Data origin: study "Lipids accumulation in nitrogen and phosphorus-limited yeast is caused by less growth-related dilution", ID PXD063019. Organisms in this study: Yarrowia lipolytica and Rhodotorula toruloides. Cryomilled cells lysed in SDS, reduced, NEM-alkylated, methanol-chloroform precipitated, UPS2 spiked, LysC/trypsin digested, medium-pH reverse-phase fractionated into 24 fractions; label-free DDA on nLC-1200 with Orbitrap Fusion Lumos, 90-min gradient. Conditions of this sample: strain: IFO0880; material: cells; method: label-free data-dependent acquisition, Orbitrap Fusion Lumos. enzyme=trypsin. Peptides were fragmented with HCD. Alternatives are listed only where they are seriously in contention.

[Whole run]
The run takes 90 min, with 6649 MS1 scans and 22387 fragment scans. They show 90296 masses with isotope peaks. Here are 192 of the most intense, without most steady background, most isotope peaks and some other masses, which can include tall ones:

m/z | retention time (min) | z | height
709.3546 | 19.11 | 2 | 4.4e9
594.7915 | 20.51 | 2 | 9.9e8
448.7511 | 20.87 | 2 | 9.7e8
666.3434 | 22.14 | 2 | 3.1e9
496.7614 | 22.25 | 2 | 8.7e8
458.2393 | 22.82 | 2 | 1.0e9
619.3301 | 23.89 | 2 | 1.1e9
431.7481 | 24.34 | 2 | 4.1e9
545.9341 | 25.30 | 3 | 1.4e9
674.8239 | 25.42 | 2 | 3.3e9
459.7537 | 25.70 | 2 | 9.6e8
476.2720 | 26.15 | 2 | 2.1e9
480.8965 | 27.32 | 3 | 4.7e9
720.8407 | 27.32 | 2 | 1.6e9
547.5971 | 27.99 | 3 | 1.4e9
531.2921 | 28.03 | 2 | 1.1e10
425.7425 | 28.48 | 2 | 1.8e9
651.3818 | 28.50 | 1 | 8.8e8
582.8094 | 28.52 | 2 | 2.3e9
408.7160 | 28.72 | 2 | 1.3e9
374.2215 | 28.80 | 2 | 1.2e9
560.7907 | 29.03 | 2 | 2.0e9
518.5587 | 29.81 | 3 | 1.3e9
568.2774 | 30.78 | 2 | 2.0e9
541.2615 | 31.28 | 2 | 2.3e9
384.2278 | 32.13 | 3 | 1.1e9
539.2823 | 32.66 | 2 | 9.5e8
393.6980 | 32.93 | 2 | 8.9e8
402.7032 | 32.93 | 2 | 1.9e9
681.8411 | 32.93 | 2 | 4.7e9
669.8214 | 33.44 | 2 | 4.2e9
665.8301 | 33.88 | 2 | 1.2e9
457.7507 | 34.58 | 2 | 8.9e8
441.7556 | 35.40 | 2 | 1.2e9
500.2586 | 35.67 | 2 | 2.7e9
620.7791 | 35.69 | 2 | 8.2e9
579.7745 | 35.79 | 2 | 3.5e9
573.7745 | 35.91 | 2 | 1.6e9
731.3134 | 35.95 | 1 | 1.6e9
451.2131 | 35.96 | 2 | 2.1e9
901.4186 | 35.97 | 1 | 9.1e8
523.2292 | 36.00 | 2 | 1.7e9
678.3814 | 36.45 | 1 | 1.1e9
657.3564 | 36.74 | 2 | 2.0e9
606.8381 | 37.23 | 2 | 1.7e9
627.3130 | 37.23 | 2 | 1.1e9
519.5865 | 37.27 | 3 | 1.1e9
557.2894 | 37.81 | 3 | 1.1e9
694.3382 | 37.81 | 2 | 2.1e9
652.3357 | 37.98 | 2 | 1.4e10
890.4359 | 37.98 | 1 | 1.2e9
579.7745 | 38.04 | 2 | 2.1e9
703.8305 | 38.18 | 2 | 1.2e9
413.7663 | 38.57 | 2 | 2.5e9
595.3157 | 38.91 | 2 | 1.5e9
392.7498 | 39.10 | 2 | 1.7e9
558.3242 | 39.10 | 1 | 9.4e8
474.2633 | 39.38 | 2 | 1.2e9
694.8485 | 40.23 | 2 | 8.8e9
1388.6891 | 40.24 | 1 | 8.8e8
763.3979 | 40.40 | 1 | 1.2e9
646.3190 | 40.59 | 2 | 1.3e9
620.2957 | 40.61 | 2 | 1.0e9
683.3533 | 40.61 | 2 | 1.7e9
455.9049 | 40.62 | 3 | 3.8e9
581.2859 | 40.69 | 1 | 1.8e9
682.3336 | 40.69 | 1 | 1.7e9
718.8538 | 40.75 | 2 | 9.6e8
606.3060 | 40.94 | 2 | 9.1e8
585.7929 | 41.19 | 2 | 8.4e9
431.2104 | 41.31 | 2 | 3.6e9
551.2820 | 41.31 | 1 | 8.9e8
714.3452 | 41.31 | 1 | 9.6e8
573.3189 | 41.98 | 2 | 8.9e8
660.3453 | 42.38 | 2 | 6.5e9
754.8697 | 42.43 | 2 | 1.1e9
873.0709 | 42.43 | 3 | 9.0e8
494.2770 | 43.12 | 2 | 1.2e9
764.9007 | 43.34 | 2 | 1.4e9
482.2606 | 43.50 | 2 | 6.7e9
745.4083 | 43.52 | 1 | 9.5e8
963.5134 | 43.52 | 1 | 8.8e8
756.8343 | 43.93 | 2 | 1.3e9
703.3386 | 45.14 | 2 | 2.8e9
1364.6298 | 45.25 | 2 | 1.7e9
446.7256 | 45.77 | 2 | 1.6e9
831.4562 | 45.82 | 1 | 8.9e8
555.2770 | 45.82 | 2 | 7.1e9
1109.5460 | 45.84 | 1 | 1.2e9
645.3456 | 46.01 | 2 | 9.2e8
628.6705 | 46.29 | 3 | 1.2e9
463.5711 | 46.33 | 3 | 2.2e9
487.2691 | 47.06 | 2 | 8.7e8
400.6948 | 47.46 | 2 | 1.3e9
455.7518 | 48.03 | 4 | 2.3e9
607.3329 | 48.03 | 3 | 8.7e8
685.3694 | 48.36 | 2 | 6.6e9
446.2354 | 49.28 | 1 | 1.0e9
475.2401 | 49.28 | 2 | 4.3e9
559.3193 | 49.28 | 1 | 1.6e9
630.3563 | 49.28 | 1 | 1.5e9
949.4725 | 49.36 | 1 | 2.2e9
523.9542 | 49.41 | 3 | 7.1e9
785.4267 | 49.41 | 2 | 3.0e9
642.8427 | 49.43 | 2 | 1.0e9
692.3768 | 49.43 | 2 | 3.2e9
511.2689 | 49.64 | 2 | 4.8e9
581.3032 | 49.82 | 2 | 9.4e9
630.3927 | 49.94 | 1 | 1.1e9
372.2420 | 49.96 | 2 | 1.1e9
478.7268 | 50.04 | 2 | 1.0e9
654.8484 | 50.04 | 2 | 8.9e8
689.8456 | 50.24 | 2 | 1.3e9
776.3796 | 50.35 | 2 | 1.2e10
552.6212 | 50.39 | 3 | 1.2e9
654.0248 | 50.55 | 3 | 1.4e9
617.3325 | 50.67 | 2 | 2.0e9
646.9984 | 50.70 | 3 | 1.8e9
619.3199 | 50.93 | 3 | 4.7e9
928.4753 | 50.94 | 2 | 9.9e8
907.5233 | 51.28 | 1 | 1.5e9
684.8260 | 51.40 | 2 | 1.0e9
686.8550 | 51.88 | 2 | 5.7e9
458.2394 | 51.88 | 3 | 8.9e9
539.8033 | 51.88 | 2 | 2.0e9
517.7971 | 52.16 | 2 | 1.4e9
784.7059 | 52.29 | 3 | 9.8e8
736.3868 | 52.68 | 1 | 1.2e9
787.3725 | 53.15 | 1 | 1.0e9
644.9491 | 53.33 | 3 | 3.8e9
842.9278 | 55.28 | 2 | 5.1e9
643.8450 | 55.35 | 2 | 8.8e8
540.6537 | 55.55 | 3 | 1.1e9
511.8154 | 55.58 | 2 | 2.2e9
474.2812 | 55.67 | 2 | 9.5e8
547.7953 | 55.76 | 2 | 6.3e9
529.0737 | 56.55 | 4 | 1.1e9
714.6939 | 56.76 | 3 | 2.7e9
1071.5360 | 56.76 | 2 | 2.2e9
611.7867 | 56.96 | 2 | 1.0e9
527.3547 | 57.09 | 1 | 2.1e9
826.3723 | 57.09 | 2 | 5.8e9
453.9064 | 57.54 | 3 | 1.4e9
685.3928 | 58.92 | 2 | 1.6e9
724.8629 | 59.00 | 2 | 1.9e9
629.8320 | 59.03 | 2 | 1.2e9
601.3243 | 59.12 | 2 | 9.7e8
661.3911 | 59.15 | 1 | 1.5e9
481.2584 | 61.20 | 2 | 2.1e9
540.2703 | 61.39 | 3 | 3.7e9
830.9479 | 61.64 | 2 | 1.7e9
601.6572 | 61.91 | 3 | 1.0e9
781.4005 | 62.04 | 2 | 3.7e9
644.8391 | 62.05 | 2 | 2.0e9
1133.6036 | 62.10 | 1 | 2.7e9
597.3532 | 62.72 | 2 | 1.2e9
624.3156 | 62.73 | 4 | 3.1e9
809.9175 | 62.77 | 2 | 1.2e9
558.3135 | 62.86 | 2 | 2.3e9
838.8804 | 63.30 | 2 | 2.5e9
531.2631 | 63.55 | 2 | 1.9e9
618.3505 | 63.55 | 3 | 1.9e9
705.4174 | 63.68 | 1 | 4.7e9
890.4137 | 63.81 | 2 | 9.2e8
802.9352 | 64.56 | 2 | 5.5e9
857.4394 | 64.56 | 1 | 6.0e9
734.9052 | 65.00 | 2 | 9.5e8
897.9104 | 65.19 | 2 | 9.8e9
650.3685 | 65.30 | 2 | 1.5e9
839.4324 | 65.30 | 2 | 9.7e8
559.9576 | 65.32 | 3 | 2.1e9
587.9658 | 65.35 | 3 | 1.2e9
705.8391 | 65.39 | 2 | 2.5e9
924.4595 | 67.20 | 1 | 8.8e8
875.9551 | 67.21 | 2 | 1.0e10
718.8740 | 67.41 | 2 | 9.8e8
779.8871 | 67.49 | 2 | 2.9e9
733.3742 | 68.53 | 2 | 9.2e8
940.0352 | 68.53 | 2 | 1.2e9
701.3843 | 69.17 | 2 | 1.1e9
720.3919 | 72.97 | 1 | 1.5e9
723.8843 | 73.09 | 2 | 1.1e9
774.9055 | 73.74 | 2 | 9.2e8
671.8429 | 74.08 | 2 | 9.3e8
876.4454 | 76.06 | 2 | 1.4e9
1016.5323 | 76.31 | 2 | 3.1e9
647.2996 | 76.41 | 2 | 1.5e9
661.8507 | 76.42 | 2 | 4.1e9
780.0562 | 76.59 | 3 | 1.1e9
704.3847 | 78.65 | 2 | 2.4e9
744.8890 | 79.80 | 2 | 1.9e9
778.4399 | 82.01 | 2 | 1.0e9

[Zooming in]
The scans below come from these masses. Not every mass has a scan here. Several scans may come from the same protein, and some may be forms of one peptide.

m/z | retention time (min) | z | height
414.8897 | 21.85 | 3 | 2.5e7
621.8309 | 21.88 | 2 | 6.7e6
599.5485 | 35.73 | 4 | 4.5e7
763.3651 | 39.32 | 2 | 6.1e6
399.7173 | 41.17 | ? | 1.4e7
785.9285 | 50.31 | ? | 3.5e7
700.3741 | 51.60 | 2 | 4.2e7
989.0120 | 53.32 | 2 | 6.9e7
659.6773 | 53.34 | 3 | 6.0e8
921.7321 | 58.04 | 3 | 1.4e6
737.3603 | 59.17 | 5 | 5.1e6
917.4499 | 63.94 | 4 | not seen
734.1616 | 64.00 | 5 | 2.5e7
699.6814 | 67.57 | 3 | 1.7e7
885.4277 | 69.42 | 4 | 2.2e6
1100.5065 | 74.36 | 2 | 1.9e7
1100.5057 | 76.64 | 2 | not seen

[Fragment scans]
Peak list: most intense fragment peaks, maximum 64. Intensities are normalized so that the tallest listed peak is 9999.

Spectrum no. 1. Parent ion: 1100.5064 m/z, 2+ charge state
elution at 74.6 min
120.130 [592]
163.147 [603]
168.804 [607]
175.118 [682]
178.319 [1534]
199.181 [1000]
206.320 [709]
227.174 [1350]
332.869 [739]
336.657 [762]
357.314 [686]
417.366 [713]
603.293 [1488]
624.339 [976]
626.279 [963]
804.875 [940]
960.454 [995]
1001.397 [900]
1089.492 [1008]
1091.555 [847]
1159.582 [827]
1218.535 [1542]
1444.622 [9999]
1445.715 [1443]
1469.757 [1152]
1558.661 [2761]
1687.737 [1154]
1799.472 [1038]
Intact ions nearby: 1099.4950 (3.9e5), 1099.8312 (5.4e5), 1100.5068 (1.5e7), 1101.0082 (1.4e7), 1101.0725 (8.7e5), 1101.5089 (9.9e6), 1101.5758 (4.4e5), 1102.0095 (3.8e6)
Annotated peaks: y11 (1444.622) | y12 (1558.661) | y9 (1218.535) | y4 (603.293) | b2 (227.174) | y13 (1687.737) | y8 (1089.492) | a2 (199.181) | y7 (960.454) | b6-18 (624.339) | y1 (175.118)
Possible sequences:
1. LLANTENPEEEDIESLC[+125.0477]R: 0.99
From: BY PROTMAP: gi|472587272|gb|EMS24771.1| translation initiation factor eIF-4F [Rhodosporidium toruloides NP11] gi|647401199|emb|CDR47281.1| RHTO0S14e01486g1_1 [Rhodosporidium toruloides] (FGENESH: predicted gene_2.561, A0A0K3CEB0)

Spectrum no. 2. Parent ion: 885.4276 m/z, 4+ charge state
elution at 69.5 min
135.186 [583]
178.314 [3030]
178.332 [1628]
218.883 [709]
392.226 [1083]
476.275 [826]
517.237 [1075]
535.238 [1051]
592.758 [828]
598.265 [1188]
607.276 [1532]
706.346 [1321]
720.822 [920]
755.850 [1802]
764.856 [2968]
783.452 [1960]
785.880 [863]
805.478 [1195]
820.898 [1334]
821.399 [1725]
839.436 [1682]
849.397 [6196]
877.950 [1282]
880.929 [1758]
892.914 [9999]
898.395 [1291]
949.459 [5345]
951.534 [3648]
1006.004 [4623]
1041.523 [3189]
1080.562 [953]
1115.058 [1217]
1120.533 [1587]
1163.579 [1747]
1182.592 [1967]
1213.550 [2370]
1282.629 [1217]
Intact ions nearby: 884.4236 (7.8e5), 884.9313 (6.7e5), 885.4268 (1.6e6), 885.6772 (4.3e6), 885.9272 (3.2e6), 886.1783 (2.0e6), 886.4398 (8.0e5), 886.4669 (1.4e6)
Annotated peaks: y18^2+ (892.914) | y17^2+ (849.397) | y19^2+ (949.459) | y20^2+ (1006.004) | y9 (951.534) | y21^2+ (1041.523) | b14^2+ (764.856) | b11 (1213.550) | y7 (783.452) | b14-18^2+ (755.850) | precursor-18^4+ (880.929) | y23^2+ (1163.579) | b15^2+ (821.399) | b11^2+ (607.276) | y16^2+ (820.898) | y13^2+ (706.346) | b8-17 (898.395) | b16^2+ (877.950) | y22^2+ (1115.058) | b11-18^2+ (598.265) | y7^2+ (392.226) | y10 (1080.562) | b13-17^2+ (720.822) | y9^2+ (476.275)
Possible sequences:
1. QEESRPSTPSNPFALLSGGGDMAEEPAPASQRPK: 0.90
From: BY PROTMAP: gi|472587272|gb|EMS24771.1| translation initiation factor eIF-4F [Rhodosporidium toruloides NP11] gi|647401199|emb|CDR47281.1| RHTO0S14e01486g1_1 [Rhodosporidium toruloides] (FGENESH: predicted gene_2.561, A0A0K3CEB0)

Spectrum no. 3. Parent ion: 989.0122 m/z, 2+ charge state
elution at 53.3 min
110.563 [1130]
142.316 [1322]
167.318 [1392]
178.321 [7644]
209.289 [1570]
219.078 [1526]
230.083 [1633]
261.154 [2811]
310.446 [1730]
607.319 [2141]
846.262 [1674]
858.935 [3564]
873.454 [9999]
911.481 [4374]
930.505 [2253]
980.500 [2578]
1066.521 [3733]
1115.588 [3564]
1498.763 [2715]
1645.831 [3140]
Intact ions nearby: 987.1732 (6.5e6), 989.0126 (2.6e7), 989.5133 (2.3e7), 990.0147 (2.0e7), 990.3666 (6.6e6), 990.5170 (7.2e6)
Annotated peaks: b9 (911.481) | y11 (1066.521) | b18^2+ (858.935) | b11 (1115.588) | b17 (1645.831) | y2 (261.154) | b16 (1498.763) | precursor-17^2+ (980.500) | y6 (607.319)
Possible sequences:
1. IRETGPASVGFGPTGAFANK: 0.90
From: BY PROTMAP: gi|472587272|gb|EMS24771.1| translation initiation factor eIF-4F [Rhodosporidium toruloides NP11] gi|647401199|emb|CDR47281.1| RHTO0S14e01486g1_1 [Rhodosporidium toruloides] (FGENESH: predicted gene_2.561, A0A0K3CEB0)

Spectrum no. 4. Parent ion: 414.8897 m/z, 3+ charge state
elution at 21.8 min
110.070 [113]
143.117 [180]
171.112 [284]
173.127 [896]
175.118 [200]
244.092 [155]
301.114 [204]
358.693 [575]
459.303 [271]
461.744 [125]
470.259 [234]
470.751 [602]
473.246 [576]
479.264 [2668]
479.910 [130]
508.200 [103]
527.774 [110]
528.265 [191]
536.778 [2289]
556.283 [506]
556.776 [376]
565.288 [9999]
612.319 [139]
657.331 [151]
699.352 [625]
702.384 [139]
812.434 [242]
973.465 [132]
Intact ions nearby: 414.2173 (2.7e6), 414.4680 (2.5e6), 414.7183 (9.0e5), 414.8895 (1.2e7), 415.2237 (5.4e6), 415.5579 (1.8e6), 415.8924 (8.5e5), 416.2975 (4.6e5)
Annotated peaks: y10^2+ (565.288) | y8^2+ (479.264) | y9^2+ (536.778) | y6-17 (699.352) | y8-17^2+ (470.751) | y4 (473.246) | y6^2+ (358.693) | y10-18^2+ (556.283) | y10-17^2+ (556.776) | b2 (171.112) | y7-17 (812.434) | y8-18^2+ (470.259) | internal-GDQ (301.114) | y1 (175.118) | y9-17^2+ (528.265) | a2 (143.117) | internal-DQ (244.092) | y5-17 (612.319) | y9-18^2+ (527.774)
Possible sequences:
1. LGDQLSRPNSR: 0.99
From: BY PROTMAP: gi|472587272|gb|EMS24771.1| translation initiation factor eIF-4F [Rhodosporidium toruloides NP11] gi|647401199|emb|CDR47281.1| RHTO0S14e01486g1_1 [Rhodosporidium toruloides] (FGENESH: predicted gene_2.561, A0A0K3CEB0)

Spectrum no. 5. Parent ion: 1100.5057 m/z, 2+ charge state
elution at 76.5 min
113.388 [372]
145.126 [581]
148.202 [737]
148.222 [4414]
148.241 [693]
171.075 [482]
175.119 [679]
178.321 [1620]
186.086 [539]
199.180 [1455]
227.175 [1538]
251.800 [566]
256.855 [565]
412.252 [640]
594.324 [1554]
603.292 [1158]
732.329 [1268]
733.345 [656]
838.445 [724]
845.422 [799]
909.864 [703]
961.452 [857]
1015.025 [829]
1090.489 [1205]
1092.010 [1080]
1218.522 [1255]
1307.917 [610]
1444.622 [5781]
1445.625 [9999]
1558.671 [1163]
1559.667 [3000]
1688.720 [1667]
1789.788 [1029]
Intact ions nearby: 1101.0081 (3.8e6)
The same precursor as scan 1, but 2 min later. The peaks in common include scan 1's b2, y1, y4, y9, y11 and y12.
Annotated peaks: y11 isotope (1445.625) | y11 (1444.622) | b2 (227.175) | a2 (199.180) | y5 (732.329) | y9 (1218.522) | y12 (1558.671) | y4 (603.292) | precursor-17^2+ (1092.010) | y6 (845.422) | y1 (175.119) | b4 (412.252)
Possible sequences:
1. LLANTENPEEEDIESLC[+125.0477]R: 0.99
From: BY PROTMAP: gi|472587272|gb|EMS24771.1| translation initiation factor eIF-4F [Rhodosporidium toruloides NP11] gi|647401199|emb|CDR47281.1| RHTO0S14e01486g1_1 [Rhodosporidium toruloides] (FGENESH: predicted gene_2.561, A0A0K3CEB0)

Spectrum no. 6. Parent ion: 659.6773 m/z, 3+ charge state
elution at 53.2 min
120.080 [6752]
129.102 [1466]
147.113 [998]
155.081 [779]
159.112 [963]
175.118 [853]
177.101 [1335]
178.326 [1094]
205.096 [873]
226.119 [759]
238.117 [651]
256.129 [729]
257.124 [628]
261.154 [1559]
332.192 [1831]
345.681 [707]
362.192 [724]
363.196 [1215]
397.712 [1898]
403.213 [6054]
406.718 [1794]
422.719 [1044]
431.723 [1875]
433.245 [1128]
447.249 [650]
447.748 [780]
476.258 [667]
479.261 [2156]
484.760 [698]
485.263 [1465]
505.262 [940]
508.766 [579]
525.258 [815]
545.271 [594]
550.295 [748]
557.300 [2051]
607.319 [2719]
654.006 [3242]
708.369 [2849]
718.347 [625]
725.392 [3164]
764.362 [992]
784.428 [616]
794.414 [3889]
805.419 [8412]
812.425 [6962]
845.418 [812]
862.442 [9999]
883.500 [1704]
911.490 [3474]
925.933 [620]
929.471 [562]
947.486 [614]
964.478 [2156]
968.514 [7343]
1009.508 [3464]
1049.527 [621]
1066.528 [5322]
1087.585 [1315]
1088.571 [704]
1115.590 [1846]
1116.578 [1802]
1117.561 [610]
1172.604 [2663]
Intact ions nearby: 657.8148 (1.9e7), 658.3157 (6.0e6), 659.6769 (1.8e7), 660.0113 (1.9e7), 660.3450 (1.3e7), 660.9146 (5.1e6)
Same neutral mass as scan 3, in a different charge state and at about the same time. Shared peaks include that scan's b9, b11, y2, y6 and y11.
Annotated peaks: y9 (862.442) | y8 (805.419) | b10 (968.514) | b8 (812.425) | imm F (120.080) | y8^2+ (403.213) | y11 (1066.528) | b8-18 (794.414) | b9 (911.490) | y10 (1009.508) | precursor-17^3+ (654.006) | b7 (725.392) | y7 (708.369) | y6 (607.319) | b12 (1172.604) | y4 (479.261) | b5 (557.300) | b8-18^2+ (397.712) | y9^2+ (431.723) | b11 (1115.590) | y3 (332.192) | b8^2+ (406.718) | a9 (883.500) | y2 (261.154) | y1-18 (129.102) | internal-GF-28 (177.101) | a11 (1087.585) | b7^2+ (363.196) | y9-18^2+ (422.719) | y1 (147.113) | y10^2+ (505.262) | internal-GF (205.096) | y11-17^2+ (525.258) | y9-17 (845.418) | internal-GP (155.081) | internal-GPA (226.119) | y5 (550.295) | internal-TGP (256.129) | y7-18^2+ (345.681) | b10^2+ (484.760) | internal-TGP-18 (238.117) | b9-18^2+ (447.249) | a8 (784.428) | internal-PTGAFA (545.271)
Possible sequences:
1. IRETGPASVGFGPTGAFANK: 0.99
From: BY PROTMAP: gi|472587272|gb|EMS24771.1| translation initiation factor eIF-4F [Rhodosporidium toruloides NP11] gi|647401199|emb|CDR47281.1| RHTO0S14e01486g1_1 [Rhodosporidium toruloides] (FGENESH: predicted gene_2.561, A0A0K3CEB0)

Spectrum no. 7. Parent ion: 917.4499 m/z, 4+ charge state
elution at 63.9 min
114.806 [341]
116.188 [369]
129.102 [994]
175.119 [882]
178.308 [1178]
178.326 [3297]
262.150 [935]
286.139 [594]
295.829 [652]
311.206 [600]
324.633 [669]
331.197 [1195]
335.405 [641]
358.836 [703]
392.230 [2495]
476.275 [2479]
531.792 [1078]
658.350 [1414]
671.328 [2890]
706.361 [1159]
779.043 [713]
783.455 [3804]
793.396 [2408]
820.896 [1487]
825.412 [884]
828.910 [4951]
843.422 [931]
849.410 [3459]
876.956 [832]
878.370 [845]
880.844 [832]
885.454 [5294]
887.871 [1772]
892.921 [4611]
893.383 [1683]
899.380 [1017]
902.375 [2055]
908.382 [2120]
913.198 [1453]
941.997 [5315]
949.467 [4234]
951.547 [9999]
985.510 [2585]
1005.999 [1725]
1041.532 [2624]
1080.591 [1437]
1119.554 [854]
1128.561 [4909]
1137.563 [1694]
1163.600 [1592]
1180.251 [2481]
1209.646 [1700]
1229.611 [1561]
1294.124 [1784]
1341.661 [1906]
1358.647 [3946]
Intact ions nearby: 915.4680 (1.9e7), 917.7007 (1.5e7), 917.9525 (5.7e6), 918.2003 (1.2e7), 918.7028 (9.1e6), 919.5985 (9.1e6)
Relative to scan 2, this peptide measures about 128.09 Da heavier. Shared peaks include that scan's y13^2+, y16^2+, y17^2+, y18^2+, y19^2+, y20^2+, y21^2+ and y23^2+. Shifted by that mass, divided by the ion's charge: scan 2's b11 to 1341.661 (b12 here), b11^2+ to 671.328 (b12^2+ here), b14^2+ to 828.910 (b15^2+ here), b15^2+ to 885.454 (b16^2+ here), b16^2+ to 941.997 (b17^2+ here).
Annotated peaks: y9 (951.547) | b17^2+ (941.997) | b16^2+ (885.454) | b15^2+ (828.910) | b22^2+ (1128.561) | y18^2+ (892.921) | y19^2+ (949.467) | b26^2+ (1358.647) | y7 (783.455) | y17^2+ (849.410) | b12^2+ (671.328) | y21^2+ (1041.532) | b18^2+ (985.510) | y7^2+ (392.230) | y34^3+ (1180.251) | y9^2+ (476.275) | b14^2+ (793.396) | b12 (1341.661) | b25^2+ (1294.124) | y20^2+ (1005.999) | y11 (1209.646) | y33^3+ (1137.563) | y23^2+ (1163.600) | b24^2+ (1229.611) | y16^2+ (820.896) | precursor-17^4+ (913.198) | y10 (1080.591) | y13^2+ (706.361) | y10-18^2+ (531.792) | y1-18 (129.102) | b22-18^2+ (1119.554)
Possible sequences:
1. KQEESRPSTPSNPFALLSGGGDMAEEPAPASQRPK: 0.90
From: BY PROTMAP: gi|472587272|gb|EMS24771.1| translation initiation factor eIF-4F [Rhodosporidium toruloides NP11] gi|647401199|emb|CDR47281.1| RHTO0S14e01486g1_1 [Rhodosporidium toruloides] (FGENESH: predicted gene_2.561, A0A0K3CEB0)

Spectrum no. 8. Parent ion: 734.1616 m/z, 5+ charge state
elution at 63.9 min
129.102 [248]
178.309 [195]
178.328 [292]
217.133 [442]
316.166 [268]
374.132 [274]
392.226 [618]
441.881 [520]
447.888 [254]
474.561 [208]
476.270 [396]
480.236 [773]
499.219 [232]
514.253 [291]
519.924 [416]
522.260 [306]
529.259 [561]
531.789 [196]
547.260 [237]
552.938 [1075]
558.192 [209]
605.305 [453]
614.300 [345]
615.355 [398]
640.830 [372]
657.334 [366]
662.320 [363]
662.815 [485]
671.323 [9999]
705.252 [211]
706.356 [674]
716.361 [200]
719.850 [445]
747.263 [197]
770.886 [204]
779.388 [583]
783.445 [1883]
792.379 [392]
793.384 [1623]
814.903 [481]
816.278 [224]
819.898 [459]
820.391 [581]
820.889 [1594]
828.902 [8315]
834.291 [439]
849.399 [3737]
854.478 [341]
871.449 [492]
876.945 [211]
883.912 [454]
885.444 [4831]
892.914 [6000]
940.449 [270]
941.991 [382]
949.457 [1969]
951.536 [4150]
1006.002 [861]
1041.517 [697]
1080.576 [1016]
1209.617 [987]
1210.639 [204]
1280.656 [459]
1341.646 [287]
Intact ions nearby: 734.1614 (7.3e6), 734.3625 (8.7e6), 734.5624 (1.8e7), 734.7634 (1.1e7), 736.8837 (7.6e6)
The same neutral mass as scan 7, at another charge and at about the same time. Shared peaks include that scan's y10, y13^2+, y16^2+, y17^2+, y18^2+, y19^2+, y20^2+ and y21^2+.
Annotated peaks: b12^2+ (671.323) | b15^2+ (828.902) | y18^2+ (892.914) | b16^2+ (885.444) | y9 (951.536) | y17^2+ (849.399) | y19^2+ (949.457) | y7 (783.445) | b14^2+ (793.384) | y16^2+ (820.889) | b15^3+ (552.938) | y10 (1080.576) | y11 (1209.617) | y20^2+ (1006.002) | b13^3+ (480.236) | y21^2+ (1041.517) | y13^2+ (706.356) | y7^2+ (392.226) | b15-17^2+ (820.391) | b14^3+ (529.259) | b12-17^2+ (662.815) | b15-18^2+ (819.898) | y12 (1280.656) | y18-18^2+ (883.912) | b13^2+ (719.850) | y5 (615.355) | y9^2+ (476.270) | y15^2+ (792.379) | b17^2+ (941.991) | y12^2+ (640.830) | b18^3+ (657.334) | b12-18^2+ (662.320) | b11^2+ (614.300) | y8 (854.478) | b9^2+ (522.260) | b12 (1341.646) | y19-18^2+ (940.449) | internal-PFA (316.166) | b12^3+ (447.888) | y1-18 (129.102) | y10-18^2+ (531.789)
Possible sequences:
1. KQEESRPSTPSNPFALLSGGGDMAEEPAPASQRPK: 0.99
From: BY PROTMAP: gi|472587272|gb|EMS24771.1| translation initiation factor eIF-4F [Rhodosporidium toruloides NP11] gi|647401199|emb|CDR47281.1| RHTO0S14e01486g1_1 [Rhodosporidium toruloides] (FGENESH: predicted gene_2.561, A0A0K3CEB0)

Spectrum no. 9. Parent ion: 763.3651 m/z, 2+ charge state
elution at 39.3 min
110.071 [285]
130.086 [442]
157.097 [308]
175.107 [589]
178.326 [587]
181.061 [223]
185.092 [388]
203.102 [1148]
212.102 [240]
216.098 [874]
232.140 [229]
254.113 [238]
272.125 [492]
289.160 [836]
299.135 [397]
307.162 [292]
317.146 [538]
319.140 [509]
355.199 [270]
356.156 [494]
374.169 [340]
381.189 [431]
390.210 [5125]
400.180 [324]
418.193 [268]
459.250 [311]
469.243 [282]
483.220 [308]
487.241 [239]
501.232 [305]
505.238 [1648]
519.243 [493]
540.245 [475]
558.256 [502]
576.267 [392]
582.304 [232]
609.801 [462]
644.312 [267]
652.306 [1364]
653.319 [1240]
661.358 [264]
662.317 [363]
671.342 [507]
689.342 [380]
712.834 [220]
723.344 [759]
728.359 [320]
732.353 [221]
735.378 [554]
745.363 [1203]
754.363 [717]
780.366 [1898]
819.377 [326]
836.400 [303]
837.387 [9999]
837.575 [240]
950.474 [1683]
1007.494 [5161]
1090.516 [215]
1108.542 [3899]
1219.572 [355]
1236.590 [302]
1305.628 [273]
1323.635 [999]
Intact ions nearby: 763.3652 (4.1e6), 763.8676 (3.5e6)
Annotated peaks: y9 (837.387) | y11 (1007.494) | y4 (390.210) | y12 (1108.542) | y8 (780.366) | y10 (950.474) | y5 (505.238) | y6 (652.306) | y14-18^2+ (653.319) | b2 (203.102) | y14 (1323.635) | internal-SQ (216.098) | y3 (289.160) | y7 (723.344) | precursor-18^2+ (754.363) | a2 (175.107) | internal-TSQ (317.146) | b7-18 (671.342) | b6-18 (558.256) | b5 (519.243) | b3-18 (272.125) | y13-18^2+ (609.801) | internal-TSQ-18 (299.135) | b6 (576.267) | b2-18 (185.092) | b7 (689.342) | y14^2+ (662.317) | b13-18 (1219.572) | internal-SQTG (374.169) | y9-18 (819.377) | b4-18 (400.180) | b8-18 (728.359) | b5-18 (501.232) | y13 (1236.590) | y14-18 (1305.628) | b4 (418.193) | a7 (661.358) | y2 (232.140) | y15^2+ (712.834) | y12-18 (1090.516)
Possible sequences:
1. TTSQTGIGGAFN[+0.9840]TGGR: 0.99
From: BY PROTMAP: gi|472587272|gb|EMS24771.1| translation initiation factor eIF-4F [Rhodosporidium toruloides NP11] gi|647401199|emb|CDR47281.1| RHTO0S14e01486g1_1 [Rhodosporidium toruloides] (FGENESH: predicted gene_2.561, A0A0K3CEB0)

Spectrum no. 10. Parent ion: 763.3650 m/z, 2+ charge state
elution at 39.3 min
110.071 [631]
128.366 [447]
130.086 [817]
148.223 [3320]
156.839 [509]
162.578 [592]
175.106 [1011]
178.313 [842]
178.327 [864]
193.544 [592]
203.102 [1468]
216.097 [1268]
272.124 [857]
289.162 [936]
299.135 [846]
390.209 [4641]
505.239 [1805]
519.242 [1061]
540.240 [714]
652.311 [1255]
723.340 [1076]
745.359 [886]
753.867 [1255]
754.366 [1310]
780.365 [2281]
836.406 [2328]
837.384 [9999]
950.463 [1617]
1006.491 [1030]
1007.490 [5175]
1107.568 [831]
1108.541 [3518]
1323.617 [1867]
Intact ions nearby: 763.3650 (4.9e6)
The same precursor as scan 9 and at about the same time. Shared peaks include that scan's y6, y7, y8, y9, y10, y11, y12 and y14.
Annotated peaks: y9 (837.384) | y11 (1007.490) | y4 (390.209) | y12 (1108.541) | y8 (780.365) | y14 (1323.617) | y5 (505.239) | y10 (950.463) | b2 (203.102) | precursor-18^2+ (754.366) | internal-SQ (216.097) | y6 (652.311) | y7 (723.340) | b5 (519.242) | a2 (175.106) | y3 (289.162) | b3-18 (272.124)
Possible sequences:
1. TTSQTGIGGAFN[+0.9840]TGGR: 0.99
From: BY PROTMAP: gi|472587272|gb|EMS24771.1| translation initiation factor eIF-4F [Rhodosporidium toruloides NP11] gi|647401199|emb|CDR47281.1| RHTO0S14e01486g1_1 [Rhodosporidium toruloides] (FGENESH: predicted gene_2.561, A0A0K3CEB0)

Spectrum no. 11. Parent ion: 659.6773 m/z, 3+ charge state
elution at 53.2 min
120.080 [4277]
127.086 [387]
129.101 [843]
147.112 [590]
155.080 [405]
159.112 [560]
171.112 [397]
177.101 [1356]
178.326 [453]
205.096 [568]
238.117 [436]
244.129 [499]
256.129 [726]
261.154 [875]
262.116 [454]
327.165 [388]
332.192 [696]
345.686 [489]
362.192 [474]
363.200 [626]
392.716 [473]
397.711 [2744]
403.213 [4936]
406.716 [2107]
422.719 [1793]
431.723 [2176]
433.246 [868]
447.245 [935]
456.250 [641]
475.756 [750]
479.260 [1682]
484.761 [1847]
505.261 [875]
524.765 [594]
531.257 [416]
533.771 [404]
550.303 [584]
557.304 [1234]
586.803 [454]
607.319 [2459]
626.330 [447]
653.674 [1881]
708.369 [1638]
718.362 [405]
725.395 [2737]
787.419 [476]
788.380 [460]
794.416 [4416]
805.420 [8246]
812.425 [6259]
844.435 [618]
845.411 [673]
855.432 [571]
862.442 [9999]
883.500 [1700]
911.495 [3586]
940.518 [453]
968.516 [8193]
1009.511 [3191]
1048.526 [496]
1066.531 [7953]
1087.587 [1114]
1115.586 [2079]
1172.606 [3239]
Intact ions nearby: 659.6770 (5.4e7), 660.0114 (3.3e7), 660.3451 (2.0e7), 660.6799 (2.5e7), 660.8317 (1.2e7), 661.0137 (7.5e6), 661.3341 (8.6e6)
Same precursor as scan 6 and at about the same time. Recurring here: that scan's y7, y8, y8^2+, y9, y9^2+, y10, y10^2+ and y11.
Annotated peaks: y9 (862.442) | y8 (805.420) | b10 (968.516) | y11 (1066.531) | b8 (812.425) | y8^2+ (403.213) | b8-18 (794.416) | imm F (120.080) | b9 (911.495) | b12 (1172.606) | y10 (1009.511) | b8-18^2+ (397.711) | b7 (725.395) | y6 (607.319) | y9^2+ (431.723) | b8^2+ (406.716) | b11 (1115.586) | precursor-18^3+ (653.674) | b10^2+ (484.761) | y9-18^2+ (422.719) | a9 (883.500) | y4 (479.260) | y7 (708.369) | internal-GF-28 (177.101) | b5 (557.304) | a11 (1087.587) | b9-18^2+ (447.245) | y2 (261.154) | y10^2+ (505.261) | y1-18 (129.101) | b10-18^2+ (475.756) | internal-TGP (256.129) | y3 (332.192) | y9-17 (845.411) | b9^2+ (456.250) | b7^2+ (363.200) | y9-18 (844.435) | y11-18^2+ (524.765) | y1 (147.112) | y5 (550.303) | internal-GF (205.096) | y2-17 (244.129) | y11-18 (1048.526) | y7-18^2+ (345.686) | internal-GFG (262.116) | b12^2+ (586.803) | a10 (940.518) | b13-18^2+ (626.330) | internal-TGP-18 (238.117) | internal-GP (155.080) | y11^2+ (533.771) | internal-TGPA (327.165) | b2-17^2+ (127.086)
Possible sequences:
1. IRETGPASVGFGPTGAFANK: 0.99
From: BY PROTMAP: gi|472587272|gb|EMS24771.1| translation initiation factor eIF-4F [Rhodosporidium toruloides NP11] gi|647401199|emb|CDR47281.1| RHTO0S14e01486g1_1 [Rhodosporidium toruloides] (FGENESH: predicted gene_2.561, A0A0K3CEB0)

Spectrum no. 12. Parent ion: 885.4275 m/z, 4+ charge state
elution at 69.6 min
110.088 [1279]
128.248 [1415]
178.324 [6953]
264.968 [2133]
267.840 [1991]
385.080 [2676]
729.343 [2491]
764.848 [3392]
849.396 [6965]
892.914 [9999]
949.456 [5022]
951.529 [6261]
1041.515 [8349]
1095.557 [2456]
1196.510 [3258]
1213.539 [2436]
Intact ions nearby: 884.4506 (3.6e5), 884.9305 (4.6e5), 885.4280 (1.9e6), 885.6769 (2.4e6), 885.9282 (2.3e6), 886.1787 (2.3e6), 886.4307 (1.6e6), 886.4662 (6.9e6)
Same precursor as scan 2 and at about the same time. The peaks in common include scan 2's b11, b14^2+, y9, y17^2+, y18^2+, y19^2+ and y21^2+.
Annotated peaks: y18^2+ (892.914) | y21^2+ (1041.515) | y17^2+ (849.396) | y9 (951.529) | y19^2+ (949.456) | b14^2+ (764.848) | b11-17 (1196.510) | b13^2+ (729.343) | b11 (1213.539)
Possible sequences:
1. QEESRPSTPSNPFALLSGGGDMAEEPAPASQRPK: 0.60
From: BY PROTMAP: gi|472587272|gb|EMS24771.1| translation initiation factor eIF-4F [Rhodosporidium toruloides NP11] gi|647401199|emb|CDR47281.1| RHTO0S14e01486g1_1 [Rhodosporidium toruloides] (FGENESH: predicted gene_2.561, A0A0K3CEB0), if the peptide is right

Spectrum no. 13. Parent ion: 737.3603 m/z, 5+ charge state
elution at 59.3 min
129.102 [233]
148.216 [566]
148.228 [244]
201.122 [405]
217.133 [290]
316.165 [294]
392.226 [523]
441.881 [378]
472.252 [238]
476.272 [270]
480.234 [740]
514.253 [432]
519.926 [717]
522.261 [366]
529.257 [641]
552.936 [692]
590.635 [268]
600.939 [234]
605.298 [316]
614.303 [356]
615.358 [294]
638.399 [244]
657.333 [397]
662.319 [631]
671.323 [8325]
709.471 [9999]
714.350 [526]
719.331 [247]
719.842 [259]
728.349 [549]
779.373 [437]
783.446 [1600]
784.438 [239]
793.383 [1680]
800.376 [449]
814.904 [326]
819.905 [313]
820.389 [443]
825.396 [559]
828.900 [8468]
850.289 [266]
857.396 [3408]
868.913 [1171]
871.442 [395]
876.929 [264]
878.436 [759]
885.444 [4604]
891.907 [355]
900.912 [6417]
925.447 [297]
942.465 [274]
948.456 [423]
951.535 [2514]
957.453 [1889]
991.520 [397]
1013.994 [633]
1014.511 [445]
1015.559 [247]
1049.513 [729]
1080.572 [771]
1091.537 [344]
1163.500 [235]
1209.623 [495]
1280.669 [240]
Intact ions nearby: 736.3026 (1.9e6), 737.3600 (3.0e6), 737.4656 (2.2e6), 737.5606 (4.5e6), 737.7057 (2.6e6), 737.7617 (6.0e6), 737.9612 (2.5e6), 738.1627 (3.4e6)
Relative to scan 8, the neutral mass is about 15.99 Da heavier. Shared peaks include scan 8's y5, y7, y7^2+, y9, y9^2+, y10, y11 and y12. Shifted by that mass, divided by the ion's charge: that scan's y13^2+ to 714.350, y15^2+ to 800.376, y17^2+ to 857.396, y18^2+ to 900.912, y19^2+ to 957.453.
Annotated peaks: b15^2+ (828.900) | b12^2+ (671.323) | y18^2+ (900.912) | b16^2+ (885.444) | y17^2+ (857.396) | y9 (951.535) | y19^2+ (957.453) | b14^2+ (793.383) | y7 (783.446) | y18-64^2+ (868.913) | y10 (1080.572) | b13^3+ (480.234) | y21^2+ (1049.513) | b15^3+ (552.936) | b14^3+ (529.257) | b12-18^2+ (662.319) | b24^3+ (825.396) | y13^2+ (714.350) | y7^2+ (392.226) | y11 (1209.623) | y15^2+ (800.376) | b15-17^2+ (820.389) | y19-18^2+ (948.456) | internal-LS (201.122) | b18^3+ (657.333) | b9^2+ (522.261) | b11^2+ (614.303) | y18-18^2+ (891.907) | b11-18^2+ (605.298) | b15-18^2+ (819.905) | y5 (615.358) | internal-PFA (316.165) | b8 (942.465) | y9^2+ (476.272) | b16^3+ (590.635) | b16-17^2+ (876.929) | b13^2+ (719.842) | y12 (1280.669) | y18^3+ (600.939) | y1-18 (129.102)
Possible sequences:
1. KQEESRPSTPSNPFALLSGGGDM[+15.9949]AEEPAPASQRPK: 0.99
From: BY PROTMAP: gi|472587272|gb|EMS24771.1| translation initiation factor eIF-4F [Rhodosporidium toruloides NP11] gi|647401199|emb|CDR47281.1| RHTO0S14e01486g1_1 [Rhodosporidium toruloides] (FGENESH: predicted gene_2.561, A0A0K3CEB0)

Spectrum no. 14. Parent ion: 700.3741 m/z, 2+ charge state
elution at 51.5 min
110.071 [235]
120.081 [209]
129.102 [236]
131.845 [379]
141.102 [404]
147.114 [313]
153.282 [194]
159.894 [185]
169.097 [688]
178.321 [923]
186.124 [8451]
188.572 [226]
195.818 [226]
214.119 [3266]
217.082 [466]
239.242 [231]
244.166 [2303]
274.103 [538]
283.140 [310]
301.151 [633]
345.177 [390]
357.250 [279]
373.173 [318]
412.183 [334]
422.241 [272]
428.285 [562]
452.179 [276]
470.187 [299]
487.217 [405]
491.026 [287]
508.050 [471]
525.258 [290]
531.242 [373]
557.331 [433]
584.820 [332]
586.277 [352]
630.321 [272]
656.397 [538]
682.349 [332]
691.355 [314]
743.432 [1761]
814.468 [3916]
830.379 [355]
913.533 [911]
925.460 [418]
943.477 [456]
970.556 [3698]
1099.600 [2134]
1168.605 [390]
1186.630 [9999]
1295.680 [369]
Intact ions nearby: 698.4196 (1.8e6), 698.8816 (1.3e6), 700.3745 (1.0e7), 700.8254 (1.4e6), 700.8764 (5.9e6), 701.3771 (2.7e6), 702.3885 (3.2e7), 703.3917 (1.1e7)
Annotated peaks: y12 (1186.630) | a2 (186.124) | y8 (814.468) | y10 (970.556) | b2 (214.119) | y2 (244.166) | y11 (1099.600) | y7 (743.432) | y9 (913.533) | b3 (301.151) | y4 (428.285) | internal-SEG (274.103) | y6 (656.397) | internal-SE (217.082) | y5 (557.331) | b5 (487.217) | b6 (586.277) | b4-18 (412.183) | y12-18^2+ (584.820) | internal-VSEG (373.173) | y1 (147.114) | b3-18 (283.140) | b5-17 (470.187) | y3 (357.250) | y1-18 (129.102)
Possible sequences:
1. NVSEGVASVEALPK: 0.99
From: BY PROTMAP: gi|472587272|gb|EMS24771.1| translation initiation factor eIF-4F [Rhodosporidium toruloides NP11] gi|647401199|emb|CDR47281.1| RHTO0S14e01486g1_1 [Rhodosporidium toruloides] (FGENESH: predicted gene_2.561, A0A0K3CEB0)

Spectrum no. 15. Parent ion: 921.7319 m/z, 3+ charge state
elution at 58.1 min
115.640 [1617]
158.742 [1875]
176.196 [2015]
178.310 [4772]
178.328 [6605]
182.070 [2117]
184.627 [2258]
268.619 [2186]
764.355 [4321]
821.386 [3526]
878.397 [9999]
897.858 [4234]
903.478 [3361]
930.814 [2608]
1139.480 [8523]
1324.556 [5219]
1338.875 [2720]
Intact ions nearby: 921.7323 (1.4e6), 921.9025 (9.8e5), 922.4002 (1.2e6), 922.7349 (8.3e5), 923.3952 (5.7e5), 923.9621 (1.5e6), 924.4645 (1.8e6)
Annotated peaks: y9 (878.397) | y12 (1139.480) | y14 (1324.556) | y7 (764.355) | y8 (821.386)
Possible sequences:
1. SASVGGVGGGFGGMGNFGQGGM[+15.9949]GGGSTSEQR: 0.60
From: BY PROTMAP: gi|472587272|gb|EMS24771.1| translation initiation factor eIF-4F [Rhodosporidium toruloides NP11] gi|647401199|emb|CDR47281.1| RHTO0S14e01486g1_1 [Rhodosporidium toruloides] (FGENESH: predicted gene_2.561, A0A0K3CEB0), if the peptide is right

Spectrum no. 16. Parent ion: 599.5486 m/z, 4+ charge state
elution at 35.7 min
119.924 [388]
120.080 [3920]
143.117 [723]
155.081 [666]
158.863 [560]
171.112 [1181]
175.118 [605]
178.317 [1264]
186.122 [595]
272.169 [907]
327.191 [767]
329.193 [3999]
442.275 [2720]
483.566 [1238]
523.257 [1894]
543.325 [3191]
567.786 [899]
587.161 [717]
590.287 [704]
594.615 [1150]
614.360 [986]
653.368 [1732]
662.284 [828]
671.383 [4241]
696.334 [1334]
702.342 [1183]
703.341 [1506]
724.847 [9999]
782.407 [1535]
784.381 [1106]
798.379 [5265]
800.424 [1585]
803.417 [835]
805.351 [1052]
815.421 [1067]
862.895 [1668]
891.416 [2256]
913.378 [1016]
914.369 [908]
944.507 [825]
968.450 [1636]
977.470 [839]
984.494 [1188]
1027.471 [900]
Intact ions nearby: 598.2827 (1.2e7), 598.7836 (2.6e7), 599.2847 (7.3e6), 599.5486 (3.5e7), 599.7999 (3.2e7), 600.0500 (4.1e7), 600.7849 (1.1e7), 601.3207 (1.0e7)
Annotated peaks: b14^2+ (724.847) | b15^2+ (798.379) | y7 (671.383) | y3 (329.193) | imm F (120.080) | y5 (543.325) | y4 (442.275) | b17^2+ (891.416) | y7-18 (653.368) | b16^2+ (862.895) | b19-18^2+ (968.450) | y8 (800.424) | y8-18 (782.407) | b13^2+ (696.334) | b14^3+ (483.566) | internal-VA (171.112) | b17^3+ (594.615) | y6 (614.360) | y2 (272.169) | b10^2+ (567.786) | y7-18^2+ (327.191) | internal-VA-28 (143.117) | internal-PG (155.081) | y1 (175.118)
Possible sequences:
1. DESRKPGQHVAGEGFEGATLGPR: 0.99
From: BY PROTMAP: gi|472587272|gb|EMS24771.1| translation initiation factor eIF-4F [Rhodosporidium toruloides NP11] gi|647401199|emb|CDR47281.1| RHTO0S14e01486g1_1 [Rhodosporidium toruloides] (FGENESH: predicted gene_2.561, A0A0K3CEB0)

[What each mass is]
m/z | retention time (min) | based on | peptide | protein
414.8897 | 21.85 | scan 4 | LGDQLSRPNSR | BY PROTMAP: gi|472587272|gb|EMS24771.1| translation initiation factor eIF-4F [Rhodosporidium toruloides NP11] gi|647401199|emb|CDR47281.1| RHTO0S14e01486g1_1 [Rhodosporidium toruloides] (A0A0K3CEB0)
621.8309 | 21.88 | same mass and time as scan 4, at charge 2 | LGDQLSRPNSR | BY PROTMAP: gi|472587272|gb|EMS24771.1| translation initiation factor eIF-4F [Rhodosporidium toruloides NP11] gi|647401199|emb|CDR47281.1| RHTO0S14e01486g1_1 [Rhodosporidium toruloides] (A0A0K3CEB0)
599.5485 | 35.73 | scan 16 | DESRKPGQHVAGEGFEGATLGPR | BY PROTMAP: gi|472587272|gb|EMS24771.1| translation initiation factor eIF-4F [Rhodosporidium toruloides NP11] gi|647401199|emb|CDR47281.1| RHTO0S14e01486g1_1 [Rhodosporidium toruloides] (A0A0K3CEB0)
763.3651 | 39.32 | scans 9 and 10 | TTSQTGIGGAFN[+0.9840]TGGR | BY PROTMAP: gi|472587272|gb|EMS24771.1| translation initiation factor eIF-4F [Rhodosporidium toruloides NP11] gi|647401199|emb|CDR47281.1| RHTO0S14e01486g1_1 [Rhodosporidium toruloides] (A0A0K3CEB0)
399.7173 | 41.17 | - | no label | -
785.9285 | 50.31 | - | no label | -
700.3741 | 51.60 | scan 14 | NVSEGVASVEALPK | BY PROTMAP: gi|472587272|gb|EMS24771.1| translation initiation factor eIF-4F [Rhodosporidium toruloides NP11] gi|647401199|emb|CDR47281.1| RHTO0S14e01486g1_1 [Rhodosporidium toruloides] (A0A0K3CEB0)
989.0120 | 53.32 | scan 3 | IRETGPASVGFGPTGAFANK | BY PROTMAP: gi|472587272|gb|EMS24771.1| translation initiation factor eIF-4F [Rhodosporidium toruloides NP11] gi|647401199|emb|CDR47281.1| RHTO0S14e01486g1_1 [Rhodosporidium toruloides] (A0A0K3CEB0)
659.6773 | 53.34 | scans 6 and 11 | IRETGPASVGFGPTGAFANK | BY PROTMAP: gi|472587272|gb|EMS24771.1| translation initiation factor eIF-4F [Rhodosporidium toruloides NP11] gi|647401199|emb|CDR47281.1| RHTO0S14e01486g1_1 [Rhodosporidium toruloides] (A0A0K3CEB0)
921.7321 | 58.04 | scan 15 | SASVGGVGGGFGGMGNFGQGGM[+15.9949]GGGSTSEQR (uncertain) | BY PROTMAP: gi|472587272|gb|EMS24771.1| translation initiation factor eIF-4F [Rhodosporidium toruloides NP11] gi|647401199|emb|CDR47281.1| RHTO0S14e01486g1_1 [Rhodosporidium toruloides] (A0A0K3CEB0), if the peptide is right
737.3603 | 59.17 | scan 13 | KQEESRPSTPSNPFALLSGGGDM[+15.9949]AEEPAPASQRPK | BY PROTMAP: gi|472587272|gb|EMS24771.1| translation initiation factor eIF-4F [Rhodosporidium toruloides NP11] gi|647401199|emb|CDR47281.1| RHTO0S14e01486g1_1 [Rhodosporidium toruloides] (A0A0K3CEB0)
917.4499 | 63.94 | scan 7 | KQEESRPSTPSNPFALLSGGGDMAEEPAPASQRPK | BY PROTMAP: gi|472587272|gb|EMS24771.1| translation initiation factor eIF-4F [Rhodosporidium toruloides NP11] gi|647401199|emb|CDR47281.1| RHTO0S14e01486g1_1 [Rhodosporidium toruloides] (A0A0K3CEB0)
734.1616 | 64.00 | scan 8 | KQEESRPSTPSNPFALLSGGGDMAEEPAPASQRPK | BY PROTMAP: gi|472587272|gb|EMS24771.1| translation initiation factor eIF-4F [Rhodosporidium toruloides NP11] gi|647401199|emb|CDR47281.1| RHTO0S14e01486g1_1 [Rhodosporidium toruloides] (A0A0K3CEB0)
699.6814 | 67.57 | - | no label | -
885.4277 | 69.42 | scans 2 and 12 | QEESRPSTPSNPFALLSGGGDMAEEPAPASQRPK | BY PROTMAP: gi|472587272|gb|EMS24771.1| translation initiation factor eIF-4F [Rhodosporidium toruloides NP11] gi|647401199|emb|CDR47281.1| RHTO0S14e01486g1_1 [Rhodosporidium toruloides] (A0A0K3CEB0)
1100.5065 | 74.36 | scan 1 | LLANTENPEEEDIESLC[+125.0477]R | BY PROTMAP: gi|472587272|gb|EMS24771.1| translation initiation factor eIF-4F [Rhodosporidium toruloides NP11] gi|647401199|emb|CDR47281.1| RHTO0S14e01486g1_1 [Rhodosporidium toruloides] (A0A0K3CEB0)
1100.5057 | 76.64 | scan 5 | LLANTENPEEEDIESLC[+125.0477]R | BY PROTMAP: gi|472587272|gb|EMS24771.1| translation initiation factor eIF-4F [Rhodosporidium toruloides NP11] gi|647401199|emb|CDR47281.1| RHTO0S14e01486g1_1 [Rhodosporidium toruloides] (A0A0K3CEB0)

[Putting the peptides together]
- Scans 1, 2, 3, 4, 5, 6, 7, 8, 9, 10, 11, 13, 14 and 16: 8 peptides of BY PROTMAP: gi|472587272|gb|EMS24771.1| translation initiation factor eIF-4F [Rhodosporidium toruloides NP11] gi|647401199|emb|CDR47281.1| RHTO0S14e01486g1_1 [Rhodosporidium toruloides] (FGENESH: predicted gene_2.561, A0A0K3CEB0). These scans cover residues 1064-1079, 1098-1120, 1341-1358, 1451-1461, 1497-1516, 1520-1554 and 1615-1628 of its 1744 residues. Scans 12 and 15 may belong here too.